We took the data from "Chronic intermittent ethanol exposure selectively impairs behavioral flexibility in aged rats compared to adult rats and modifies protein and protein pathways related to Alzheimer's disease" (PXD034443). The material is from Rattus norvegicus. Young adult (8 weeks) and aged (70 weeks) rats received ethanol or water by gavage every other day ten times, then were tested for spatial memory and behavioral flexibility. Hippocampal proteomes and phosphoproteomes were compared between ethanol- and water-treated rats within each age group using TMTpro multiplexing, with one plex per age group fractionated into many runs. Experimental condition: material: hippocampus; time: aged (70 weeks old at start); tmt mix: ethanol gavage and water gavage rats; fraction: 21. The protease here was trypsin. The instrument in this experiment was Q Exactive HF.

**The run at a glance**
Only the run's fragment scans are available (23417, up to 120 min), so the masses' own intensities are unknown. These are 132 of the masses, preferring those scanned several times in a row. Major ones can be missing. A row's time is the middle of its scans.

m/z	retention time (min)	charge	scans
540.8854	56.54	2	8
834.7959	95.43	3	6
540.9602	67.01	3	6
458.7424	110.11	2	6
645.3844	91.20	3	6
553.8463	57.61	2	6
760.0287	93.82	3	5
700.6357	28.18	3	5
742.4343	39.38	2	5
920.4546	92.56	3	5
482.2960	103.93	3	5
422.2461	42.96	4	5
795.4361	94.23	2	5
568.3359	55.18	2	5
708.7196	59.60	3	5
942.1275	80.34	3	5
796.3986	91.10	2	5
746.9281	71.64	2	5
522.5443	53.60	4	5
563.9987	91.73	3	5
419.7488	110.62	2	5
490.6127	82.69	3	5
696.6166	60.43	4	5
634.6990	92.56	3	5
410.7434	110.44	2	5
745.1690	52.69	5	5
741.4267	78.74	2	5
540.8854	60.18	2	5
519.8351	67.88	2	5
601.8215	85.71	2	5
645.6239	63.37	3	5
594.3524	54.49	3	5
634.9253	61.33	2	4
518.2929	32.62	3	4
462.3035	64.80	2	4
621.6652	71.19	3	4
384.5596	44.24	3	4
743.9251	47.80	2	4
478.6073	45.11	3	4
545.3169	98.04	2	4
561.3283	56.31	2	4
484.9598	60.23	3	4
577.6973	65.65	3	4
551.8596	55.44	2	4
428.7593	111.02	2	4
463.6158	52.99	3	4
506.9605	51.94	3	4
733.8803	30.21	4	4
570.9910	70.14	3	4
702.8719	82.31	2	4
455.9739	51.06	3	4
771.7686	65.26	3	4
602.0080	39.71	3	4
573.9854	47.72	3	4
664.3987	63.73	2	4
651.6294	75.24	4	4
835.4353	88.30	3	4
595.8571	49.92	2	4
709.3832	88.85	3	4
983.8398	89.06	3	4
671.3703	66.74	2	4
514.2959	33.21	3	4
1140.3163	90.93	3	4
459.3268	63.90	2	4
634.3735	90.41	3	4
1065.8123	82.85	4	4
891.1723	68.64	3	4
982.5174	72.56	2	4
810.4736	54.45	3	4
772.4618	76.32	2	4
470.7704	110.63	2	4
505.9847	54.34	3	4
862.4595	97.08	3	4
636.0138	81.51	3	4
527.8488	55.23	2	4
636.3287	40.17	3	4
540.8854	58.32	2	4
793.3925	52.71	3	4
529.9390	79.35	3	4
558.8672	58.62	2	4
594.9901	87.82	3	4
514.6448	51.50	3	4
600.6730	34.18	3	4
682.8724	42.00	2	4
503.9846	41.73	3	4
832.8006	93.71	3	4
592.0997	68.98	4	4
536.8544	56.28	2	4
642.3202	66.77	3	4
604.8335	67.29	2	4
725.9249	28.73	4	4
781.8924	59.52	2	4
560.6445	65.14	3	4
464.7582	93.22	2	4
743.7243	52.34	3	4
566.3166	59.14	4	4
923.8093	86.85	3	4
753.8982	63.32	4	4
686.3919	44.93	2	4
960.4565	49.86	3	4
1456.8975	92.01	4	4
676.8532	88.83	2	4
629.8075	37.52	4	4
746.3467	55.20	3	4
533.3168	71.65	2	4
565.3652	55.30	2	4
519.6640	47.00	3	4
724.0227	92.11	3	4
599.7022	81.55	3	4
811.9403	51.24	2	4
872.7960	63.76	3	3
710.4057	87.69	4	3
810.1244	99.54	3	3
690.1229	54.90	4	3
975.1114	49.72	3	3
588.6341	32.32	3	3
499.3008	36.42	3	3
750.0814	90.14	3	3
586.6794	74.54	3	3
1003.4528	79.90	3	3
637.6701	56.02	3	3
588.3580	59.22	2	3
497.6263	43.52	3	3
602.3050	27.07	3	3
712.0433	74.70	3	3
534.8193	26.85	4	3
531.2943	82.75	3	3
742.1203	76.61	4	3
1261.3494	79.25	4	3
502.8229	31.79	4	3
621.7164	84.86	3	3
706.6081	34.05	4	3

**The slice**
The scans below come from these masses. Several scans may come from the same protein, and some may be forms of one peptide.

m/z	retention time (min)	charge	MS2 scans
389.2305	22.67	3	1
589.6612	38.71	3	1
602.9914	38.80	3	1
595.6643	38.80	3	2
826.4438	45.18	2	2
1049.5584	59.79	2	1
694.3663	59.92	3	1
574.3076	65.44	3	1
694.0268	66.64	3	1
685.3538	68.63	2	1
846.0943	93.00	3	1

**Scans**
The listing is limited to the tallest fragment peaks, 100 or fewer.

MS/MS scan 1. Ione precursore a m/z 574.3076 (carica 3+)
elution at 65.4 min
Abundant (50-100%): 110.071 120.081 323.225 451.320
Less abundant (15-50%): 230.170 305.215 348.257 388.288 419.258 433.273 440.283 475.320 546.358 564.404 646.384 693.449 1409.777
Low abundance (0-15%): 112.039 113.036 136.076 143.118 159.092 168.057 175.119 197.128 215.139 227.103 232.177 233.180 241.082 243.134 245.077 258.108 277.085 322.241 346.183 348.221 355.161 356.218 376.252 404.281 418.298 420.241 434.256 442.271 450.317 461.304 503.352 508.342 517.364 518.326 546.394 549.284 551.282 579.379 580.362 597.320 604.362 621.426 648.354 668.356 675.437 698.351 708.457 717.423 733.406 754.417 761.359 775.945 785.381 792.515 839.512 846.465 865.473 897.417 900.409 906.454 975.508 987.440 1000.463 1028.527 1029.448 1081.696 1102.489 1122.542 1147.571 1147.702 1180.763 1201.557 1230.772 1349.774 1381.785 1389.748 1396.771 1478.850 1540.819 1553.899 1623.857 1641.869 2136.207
Suggested sequence: (tmtpro)-DMFSDEQLK(tmtpro) (prob. 0.99)
Source protein: Rho guanine nucleotide exchange factor 9 (Arhgef9, Q9QX73)
Peaks accounted for: immonium F at 120.081, cleaved tag at 305.215, b(1) at 420.241, y(1) at 451.320, y(2)-H2O at 546.394, b(2) at 551.282, y(2) at 564.404, y(3)-NH3 at 675.437, b(3) at 698.351, b(4) at 785.381, b(5) at 900.409, b(6) at 1029.448

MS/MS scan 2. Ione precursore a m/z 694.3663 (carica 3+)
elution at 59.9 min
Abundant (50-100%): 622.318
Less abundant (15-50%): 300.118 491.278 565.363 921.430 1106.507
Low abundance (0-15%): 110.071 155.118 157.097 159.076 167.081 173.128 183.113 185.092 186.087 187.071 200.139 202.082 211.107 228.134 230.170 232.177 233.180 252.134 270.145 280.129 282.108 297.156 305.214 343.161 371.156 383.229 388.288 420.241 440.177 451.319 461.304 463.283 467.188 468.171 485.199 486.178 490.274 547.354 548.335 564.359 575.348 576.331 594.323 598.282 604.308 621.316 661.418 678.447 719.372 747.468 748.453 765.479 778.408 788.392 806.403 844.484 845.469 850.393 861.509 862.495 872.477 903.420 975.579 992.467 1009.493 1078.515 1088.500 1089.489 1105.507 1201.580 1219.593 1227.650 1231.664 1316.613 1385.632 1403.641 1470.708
Suggested sequence: (tmtpro)-DAMPSDANLN(-nh3)SINK(tmtpro) (prob. 0.90)
Source protein: Protein phosphatase 3 catalytic subunit alpha (Ppp3ca, P63329)
Peaks accounted for: internal-PS-CO at 157.097, internal-DA-CO at 159.076, internal-PS-H2O at 167.081, internal-LN(-nh3)-CO at 183.113, internal-PS at 185.092, internal-AN at 186.087, internal-DA at 187.071, internal-NL-CO at 200.139, internal-LN(-nh3) at 211.107, internal-NL at 228.134, internal-PSD-H2O at 282.108, internal-PSD at 300.118, cleaved tag at 305.214, internal-PSDA at 371.156, b(1) at 420.241, y(1) at 451.319, a(2) at 463.283, internal-PSDAN at 485.199, b(2) at 491.278, y(2)-H2O at 547.354, y(2)-NH3 at 548.335, y(2) at 565.363, a(3) at 594.323, internal-PSDANL at 598.282, b(3)-H2O at 604.308, b(3) at 622.318, y(3)-NH3 at 661.418, y(3) at 678.447, b(4) at 719.372, y(4)-H2O at 747.468, y(4)-NH3 at 748.453, y(4) at 765.479, a(5) at 778.408, b(5)-H2O at 788.392, b(5) at 806.403, y(5)-H2O at 844.484, y(5)-NH3 at 845.469, y(5) at 862.495, b(6)-H2O at 903.420, b(6) at 921.430, y(6) at 975.579, b(7) at 992.467, a(8) at 1078.515, b(8)-H2O at 1088.500, b(8)-NH3 at 1089.489, b(8) at 1106.507, b(9)-H2O at 1201.580, b(9) at 1219.593, b(10) at 1316.613, b(11)-H2O at 1385.632, b(11) at 1403.641

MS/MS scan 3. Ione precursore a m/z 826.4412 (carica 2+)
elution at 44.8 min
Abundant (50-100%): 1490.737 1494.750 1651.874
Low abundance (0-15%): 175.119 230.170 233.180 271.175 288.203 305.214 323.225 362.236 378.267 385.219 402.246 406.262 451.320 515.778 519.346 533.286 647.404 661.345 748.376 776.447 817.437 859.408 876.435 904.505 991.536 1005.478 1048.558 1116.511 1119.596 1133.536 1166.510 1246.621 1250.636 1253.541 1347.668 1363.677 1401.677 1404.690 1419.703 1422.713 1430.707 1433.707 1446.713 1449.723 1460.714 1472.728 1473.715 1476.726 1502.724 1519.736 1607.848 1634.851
Suggested sequence: (tmtpro)-TLQEQSGAMNIR (prob. 0.99)
Source protein: Vacuolar protein sorting-associated protein 52 homolog (Vps52, O55166)
Peaks accounted for: y(1) at 175.119, y(2)-NH3 at 271.175, y(2) at 288.203, cleaved tag at 305.214, a(1) at 378.267, y(3)-NH3 at 385.219, y(3) at 402.246, b(1) at 406.262, b(2) at 519.346, y(4) at 533.286, b(3) at 647.404, y(6) at 661.345, y(7) at 748.376, b(4) at 776.447, p-H2O++ at 817.437, y(8)-NH3 at 859.408, y(8) at 876.435, b(5) at 904.505, b(6) at 991.536, y(9) at 1005.478, b(7) at 1048.558, y(10)-NH3 at 1116.511, b(8) at 1119.596, y(10) at 1133.536, y(11) at 1246.621, b(9) at 1250.636, p at 1651.874

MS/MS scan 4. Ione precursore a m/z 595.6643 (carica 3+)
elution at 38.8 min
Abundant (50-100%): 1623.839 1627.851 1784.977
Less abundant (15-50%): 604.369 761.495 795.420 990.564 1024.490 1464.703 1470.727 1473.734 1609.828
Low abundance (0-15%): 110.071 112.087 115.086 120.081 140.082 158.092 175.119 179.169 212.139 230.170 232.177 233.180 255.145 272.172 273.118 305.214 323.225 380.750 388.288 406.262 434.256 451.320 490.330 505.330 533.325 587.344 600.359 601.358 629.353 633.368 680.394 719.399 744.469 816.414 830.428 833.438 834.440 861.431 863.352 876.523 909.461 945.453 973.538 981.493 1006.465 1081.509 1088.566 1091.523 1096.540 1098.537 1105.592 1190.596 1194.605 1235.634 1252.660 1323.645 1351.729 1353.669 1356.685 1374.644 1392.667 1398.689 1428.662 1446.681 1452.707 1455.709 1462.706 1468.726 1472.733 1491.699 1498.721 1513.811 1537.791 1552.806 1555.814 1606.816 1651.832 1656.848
Suggested sequence: (tmtpro)-EVFDNDGK(tmtpro)PR (prob. 0.99)
Source protein: Protein phosphatase 3 catalytic subunit alpha (Ppp3ca, P63329)
Peaks accounted for: immonium R-NH3 at 112.087, immonium F at 120.081, y(1)-NH3 at 158.092, y(1) at 175.119, y(2)-NH3 at 255.145, y(2) at 272.172, cleaved tag at 305.214, a(1) at 406.262, b(1) at 434.256, a(2) at 505.330, b(2) at 533.325, b(3) at 680.394, internal-NDGK(tmtpro) at 719.399, y(4)-NH3 at 744.469, y(4) at 761.495, b(4) at 795.420, y(5) at 876.523, b(5) at 909.461, y(6)-NH3 at 973.538, y(6) at 990.564, b(6) at 1024.490, b(7) at 1081.509, y(7)-NH3 at 1088.566, y(7) at 1105.592, y(8)-NH3 at 1235.634, y(8) at 1252.660, y(9) at 1351.729, b(8) at 1513.811, p at 1784.977

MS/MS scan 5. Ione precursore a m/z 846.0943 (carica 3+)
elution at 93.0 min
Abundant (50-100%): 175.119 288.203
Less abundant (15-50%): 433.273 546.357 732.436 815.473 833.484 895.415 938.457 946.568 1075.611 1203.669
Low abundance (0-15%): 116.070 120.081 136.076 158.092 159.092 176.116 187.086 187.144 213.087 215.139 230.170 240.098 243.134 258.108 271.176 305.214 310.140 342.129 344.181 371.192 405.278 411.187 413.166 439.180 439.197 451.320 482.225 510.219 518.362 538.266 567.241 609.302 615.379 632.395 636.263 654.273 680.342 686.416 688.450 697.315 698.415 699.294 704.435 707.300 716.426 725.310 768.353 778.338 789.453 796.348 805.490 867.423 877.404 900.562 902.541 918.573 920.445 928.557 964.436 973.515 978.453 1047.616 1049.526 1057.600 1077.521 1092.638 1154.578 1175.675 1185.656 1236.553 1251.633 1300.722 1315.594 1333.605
Suggested sequence: (tmtpro)-QIWTLEQPPDEAGSAAVC(triox)LR (prob. 0.90)
Source protein: Fascin (Fscn1, P85845)
Peaks accounted for: y(1)-NH3 at 158.092, immonium W at 159.092, y(1) at 175.119, internal-TL-CO at 187.144, internal-PD at 213.087, internal-TL at 215.139, internal-EQ-H2O at 240.098, internal-LE at 243.134, internal-EQ at 258.108, y(2)-NH3 at 271.176, y(2) at 288.203, cleaved tag at 305.214, internal-PPD at 310.140, internal-PDE at 342.129, internal-TLE at 344.181, internal-LEQ at 371.192, a(1) at 405.278, internal-PDEA at 413.166, b(1) at 433.273, internal-PPDE at 439.180, y(3) at 439.197, internal-PPDEA at 510.219, a(2) at 518.362, y(4) at 538.266, b(2) at 546.357, internal-PPDEAG at 567.241, y(5) at 609.302, y(6) at 680.342, a(3) at 704.435, b(3) at 732.436, a(4) at 805.490, b(4)-H2O at 815.473, b(4) at 833.484, a(5) at 918.573, b(5)-H2O at 928.557, b(5) at 946.568, a(6) at 1047.616, b(6)-H2O at 1057.600, b(6) at 1075.611, a(7) at 1175.675, b(7)-H2O at 1185.656, b(7) at 1203.669, y(12) at 1236.553, b(8) at 1300.722, y(13)-H2O at 1315.594, y(13) at 1333.605

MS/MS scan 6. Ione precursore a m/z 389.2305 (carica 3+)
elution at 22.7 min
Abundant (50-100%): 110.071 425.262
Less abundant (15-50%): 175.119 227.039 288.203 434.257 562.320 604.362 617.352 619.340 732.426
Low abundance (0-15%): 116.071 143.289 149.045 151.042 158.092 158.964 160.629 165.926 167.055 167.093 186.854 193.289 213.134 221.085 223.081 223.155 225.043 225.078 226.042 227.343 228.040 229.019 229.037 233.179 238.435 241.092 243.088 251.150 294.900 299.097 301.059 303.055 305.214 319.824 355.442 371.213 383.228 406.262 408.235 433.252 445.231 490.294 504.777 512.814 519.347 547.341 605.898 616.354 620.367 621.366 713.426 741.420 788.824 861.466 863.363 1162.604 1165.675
Suggested sequence: (tmtpro)-EIGHHLR (prob. 0.99)
Source protein: Endophilin-A3 (Sh3gl3, O35180)
Peaks accounted for: immonium H at 110.071, y(1)-NH3 at 158.092, y(1) at 175.119, y(3)++ at 213.134, internal-HL-CO at 223.155, internal-HL at 251.150, y(2) at 288.203, cleaved tag at 305.214, b(4)++ at 371.213, p-H2O+++ at 383.228, a(1) at 406.262, y(3)-NH3 at 408.235, y(3) at 425.262, b(1) at 434.257, internal-IGHH at 445.231, a(2) at 519.347, b(2) at 547.341, y(4) at 562.320, b(3) at 604.362, y(5) at 619.340, a(4) at 713.426, y(6) at 732.426, b(4) at 741.420, p at 1165.675

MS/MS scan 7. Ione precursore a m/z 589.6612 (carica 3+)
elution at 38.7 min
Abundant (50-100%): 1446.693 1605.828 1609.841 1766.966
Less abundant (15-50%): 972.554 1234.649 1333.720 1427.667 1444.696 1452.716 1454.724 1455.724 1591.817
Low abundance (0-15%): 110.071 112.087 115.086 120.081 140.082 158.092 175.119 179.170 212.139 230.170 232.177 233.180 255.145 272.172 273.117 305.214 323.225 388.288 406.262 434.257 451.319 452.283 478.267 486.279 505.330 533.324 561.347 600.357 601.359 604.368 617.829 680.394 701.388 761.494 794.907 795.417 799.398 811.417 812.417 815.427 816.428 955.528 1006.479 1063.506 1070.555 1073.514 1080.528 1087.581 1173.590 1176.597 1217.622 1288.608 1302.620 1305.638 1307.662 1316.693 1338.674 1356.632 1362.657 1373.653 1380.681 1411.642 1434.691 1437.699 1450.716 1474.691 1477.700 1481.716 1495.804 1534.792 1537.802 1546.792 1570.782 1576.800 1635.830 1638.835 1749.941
Against scan 4, the neutral mass is about 18.01 Da lighter. The peaks in common include that scan's b(1), b(2), b(3), b(4), y(1), y(2) and y(4). Shifted by that mass: scan 4's b(6) to 1006.479, b(7) to 1063.506, b(8) to 1495.804, y(6) to 972.554, y(7) to 1087.581.
Suggested sequence: (tmtpro)-EVFDND(-h2o)GK(tmtpro)PR (prob. 0.90)
Source protein: Protein phosphatase 3 catalytic subunit alpha (Ppp3ca, P63329)
Peaks accounted for: immonium R-NH3 at 112.087, immonium F at 120.081, y(1)-NH3 at 158.092, y(1) at 175.119, y(2)-NH3 at 255.145, y(2) at 272.172, cleaved tag at 305.214, a(1) at 406.262, b(1) at 434.257, y(6)-NH3++ at 478.267, a(2) at 505.330, b(2) at 533.324, y(8)++ at 617.829, b(3) at 680.394, y(4) at 761.494, b(4) at 795.417, y(6)-NH3 at 955.528, y(6) at 972.554, b(6) at 1006.479, b(7) at 1063.506, y(7)-NH3 at 1070.555, y(7) at 1087.581, y(8)-NH3 at 1217.622, y(8) at 1234.649, y(9)-NH3 at 1316.693, y(9) at 1333.720, b(8) at 1495.804, p at 1766.966

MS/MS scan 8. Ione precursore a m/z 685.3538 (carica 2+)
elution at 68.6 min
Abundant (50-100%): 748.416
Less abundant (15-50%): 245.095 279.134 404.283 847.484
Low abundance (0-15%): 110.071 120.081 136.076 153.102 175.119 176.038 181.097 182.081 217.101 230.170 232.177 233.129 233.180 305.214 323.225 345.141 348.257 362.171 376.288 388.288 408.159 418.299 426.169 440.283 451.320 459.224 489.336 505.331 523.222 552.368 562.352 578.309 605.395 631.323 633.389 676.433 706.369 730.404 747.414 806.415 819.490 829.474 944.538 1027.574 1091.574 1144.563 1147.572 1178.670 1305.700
Suggested sequence: no confident match

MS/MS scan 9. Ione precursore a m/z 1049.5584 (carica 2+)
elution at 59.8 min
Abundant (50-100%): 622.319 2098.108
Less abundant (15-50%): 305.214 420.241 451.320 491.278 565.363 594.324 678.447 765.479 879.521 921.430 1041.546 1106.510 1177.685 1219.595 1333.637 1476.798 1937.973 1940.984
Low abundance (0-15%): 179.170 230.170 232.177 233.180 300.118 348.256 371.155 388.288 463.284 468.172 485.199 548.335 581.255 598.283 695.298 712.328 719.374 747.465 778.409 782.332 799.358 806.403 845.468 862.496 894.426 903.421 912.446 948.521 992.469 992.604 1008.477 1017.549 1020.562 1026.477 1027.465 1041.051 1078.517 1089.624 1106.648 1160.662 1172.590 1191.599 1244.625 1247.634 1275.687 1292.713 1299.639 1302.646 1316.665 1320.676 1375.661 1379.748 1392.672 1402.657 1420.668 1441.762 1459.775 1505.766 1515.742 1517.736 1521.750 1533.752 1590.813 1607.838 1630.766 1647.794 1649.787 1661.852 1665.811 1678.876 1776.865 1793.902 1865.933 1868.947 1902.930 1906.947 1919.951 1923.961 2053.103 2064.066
Against scan 2, the neutral mass is about 17.03 Da heavier. The peaks in common include that scan's b(6), b(7), b(8), b(9), y(1), y(2), y(3) and y(4). Moved by the same mass: that scan's b(10) to 1333.637, b(11) to 1420.668, y(5) to 879.521, y(6) to 992.604.
Suggested sequence: (tmtpro)-DAMPSDANLNSINK(tmtpro) (prob. 0.99)
Source protein: Protein phosphatase 3 catalytic subunit alpha (Ppp3ca, P63329)
Peaks accounted for: internal-PSD at 300.118, cleaved tag at 305.214, internal-PSDA at 371.155, b(1) at 420.241, y(1) at 451.320, a(2) at 463.284, internal-PSDAN at 485.199, b(2) at 491.278, y(2)-NH3 at 548.335, y(2) at 565.363, a(3) at 594.324, internal-PSDANL at 598.283, b(3) at 622.319, y(3) at 678.447, b(4) at 719.374, y(4)-H2O at 747.465, y(4) at 765.479, a(5) at 778.409, b(5) at 806.403, y(5)-NH3 at 862.496, y(5) at 879.521, b(6)-H2O at 903.421, b(6) at 921.430, b(7) at 992.469, y(6) at 992.604, p-NH3++ at 1041.051, p-NH3++ isotope at 1041.546, a(8) at 1078.517, y(7)-NH3 at 1089.624, b(8) at 1106.510, y(7) at 1106.648, y(8)-NH3 at 1160.662, y(8) at 1177.685, a(9) at 1191.599, b(9) at 1219.595, y(9)-NH3 at 1275.687, y(9) at 1292.713, b(10) at 1333.637, y(10) at 1379.748, a(11) at 1392.672, b(11)-H2O at 1402.657, b(11) at 1420.668, y(11)-NH3 at 1459.775, y(11) at 1476.798, a(12) at 1505.766, b(12)-H2O at 1515.742, b(12) at 1533.752, y(12)-NH3 at 1590.813, y(12) at 1607.838, b(13)-NH3 at 1630.766, b(13) at 1647.794, y(13)-NH3 at 1661.852, y(13) at 1678.876, p at 2098.108

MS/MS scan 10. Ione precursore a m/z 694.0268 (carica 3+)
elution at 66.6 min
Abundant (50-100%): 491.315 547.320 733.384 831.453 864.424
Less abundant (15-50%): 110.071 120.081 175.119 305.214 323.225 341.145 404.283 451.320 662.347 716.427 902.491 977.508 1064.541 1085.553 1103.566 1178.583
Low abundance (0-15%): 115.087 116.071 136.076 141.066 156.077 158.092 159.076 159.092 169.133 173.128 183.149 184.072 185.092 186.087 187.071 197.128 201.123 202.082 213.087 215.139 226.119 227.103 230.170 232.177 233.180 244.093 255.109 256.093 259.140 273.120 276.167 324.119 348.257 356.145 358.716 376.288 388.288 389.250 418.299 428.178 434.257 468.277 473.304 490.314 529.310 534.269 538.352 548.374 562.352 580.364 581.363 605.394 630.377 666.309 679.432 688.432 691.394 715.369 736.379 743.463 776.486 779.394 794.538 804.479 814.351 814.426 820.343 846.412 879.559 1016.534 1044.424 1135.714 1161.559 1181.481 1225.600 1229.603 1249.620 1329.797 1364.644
Suggested sequence: (tmtpro)-VSPQDANSLMAN(deam)GTLTR (prob. 0.99)
Source protein: Catenin delta 1 (Ctnnd1, A0ABK0LIE1)
Peaks accounted for: internal-GT-H2O at 141.066, y(1)-NH3 at 158.092, internal-GT at 159.076, internal-SL-CO at 173.128, y(1) at 175.119, internal-NS-H2O at 184.072, internal-SP at 185.092, internal-AN at 186.087, internal-DA at 187.071, internal-TL-H2O at 197.128, internal-SL at 201.123, internal-NS at 202.082, internal-TL at 215.139, internal-PQ at 226.119, internal-QD at 244.093, internal-ANS-H2O at 255.109, y(2)-NH3 at 259.140, internal-ANS at 273.120, y(2) at 276.167, cleaved tag at 305.214, internal-PQD at 341.145, a(1) at 376.288, y(3) at 389.250, b(1) at 404.283, internal-SPQD at 428.178, b(2)-H2O at 473.304, b(2) at 491.315, y(5)-H2O at 529.310, y(5) at 547.320, y(6) at 662.347, a(4) at 688.432, y(7)-H2O at 715.369, b(4) at 716.427, y(7) at 733.384, b(5)-NH3 at 814.426, b(5) at 831.453, y(8)-H2O at 846.412, y(8) at 864.424, b(6) at 902.491, y(9) at 977.508, b(7) at 1016.534, y(10) at 1064.541, b(8)-H2O at 1085.553, b(8) at 1103.566, y(11)-NH3 at 1161.559, y(11) at 1178.583, y(12) at 1249.620, y(13) at 1364.644

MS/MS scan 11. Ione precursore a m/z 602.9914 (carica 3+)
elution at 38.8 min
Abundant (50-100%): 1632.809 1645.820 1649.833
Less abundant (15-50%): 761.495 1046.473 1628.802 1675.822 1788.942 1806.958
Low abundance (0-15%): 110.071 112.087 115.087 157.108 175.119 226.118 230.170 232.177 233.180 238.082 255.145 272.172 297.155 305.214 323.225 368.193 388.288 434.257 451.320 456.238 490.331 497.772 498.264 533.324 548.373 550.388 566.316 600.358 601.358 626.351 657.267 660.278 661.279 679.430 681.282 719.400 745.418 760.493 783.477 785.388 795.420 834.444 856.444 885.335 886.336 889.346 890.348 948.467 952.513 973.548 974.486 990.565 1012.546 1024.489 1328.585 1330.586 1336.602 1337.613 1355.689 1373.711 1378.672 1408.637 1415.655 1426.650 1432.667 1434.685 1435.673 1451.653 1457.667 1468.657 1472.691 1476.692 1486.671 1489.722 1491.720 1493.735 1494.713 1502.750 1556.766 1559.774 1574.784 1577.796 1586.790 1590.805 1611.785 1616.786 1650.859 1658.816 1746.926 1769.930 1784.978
Suggested sequence: (tmtpro)-EVFDNDGK(tmtpro)PR + a sodium ion in place of a proton (+21.982 Da) (site open) (prob. 0.40)
Source protein: Protein phosphatase 3 catalytic subunit alpha (Ppp3ca, P63329), if the peptide is right
Peaks accounted for: immonium R-NH3 at 112.087, y(1)-H2O at 157.108, y(1) at 175.119, y(2)-NH3 at 255.145, y(2) at 272.172, cleaved tag at 305.214, b(1) at 434.257, b(2) at 533.324, y(4) at 761.495, y(6) at 990.565, b(6) at 1046.473, y(9)-H2O at 1355.689, y(9) at 1373.711, p at 1806.958

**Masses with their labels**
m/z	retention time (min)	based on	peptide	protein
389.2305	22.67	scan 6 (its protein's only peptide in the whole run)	(tmtpro)-EIGHHLR	Sh3gl3 (rests on one peptide)
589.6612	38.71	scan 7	(tmtpro)-EVFDND(-h2o)GK(tmtpro)PR	Ppp3ca
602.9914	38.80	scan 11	(tmtpro)-EVFDNDGK(tmtpro)PR and a sodium ion in place of a proton (+21.982 Da), position not fixed by the fragments (only a guess)	Ppp3ca, if the peptide is right
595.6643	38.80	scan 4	(tmtpro)-EVFDNDGK(tmtpro)PR	Ppp3ca
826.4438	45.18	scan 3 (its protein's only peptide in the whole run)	(tmtpro)-TLQEQSGAMNIR	Vps52 (rests on one peptide)
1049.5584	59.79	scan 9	(tmtpro)-DAMPSDANLNSINK(tmtpro)	Ppp3ca
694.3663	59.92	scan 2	(tmtpro)-DAMPSDANLN(-nh3)SINK(tmtpro)	Ppp3ca
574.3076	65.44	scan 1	(tmtpro)-DMFSDEQLK(tmtpro)	Arhgef9
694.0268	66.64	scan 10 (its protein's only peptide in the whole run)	(tmtpro)-VSPQDANSLMAN(deam)GTLTR	Ctnnd1 (rests on one peptide)
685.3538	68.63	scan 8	unknown	-
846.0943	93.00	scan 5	(tmtpro)-QIWTLEQPPDEAGSAAVC(triox)LR	Fscn1

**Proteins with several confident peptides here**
- Scans 2, 4, 7 and 9: 2 peptides of Protein phosphatase 3 catalytic subunit alpha (Ppp3ca, P63329). These scans cover residues 33-42 and 488-501 of its 521 residues. Scan 11 may belong here too.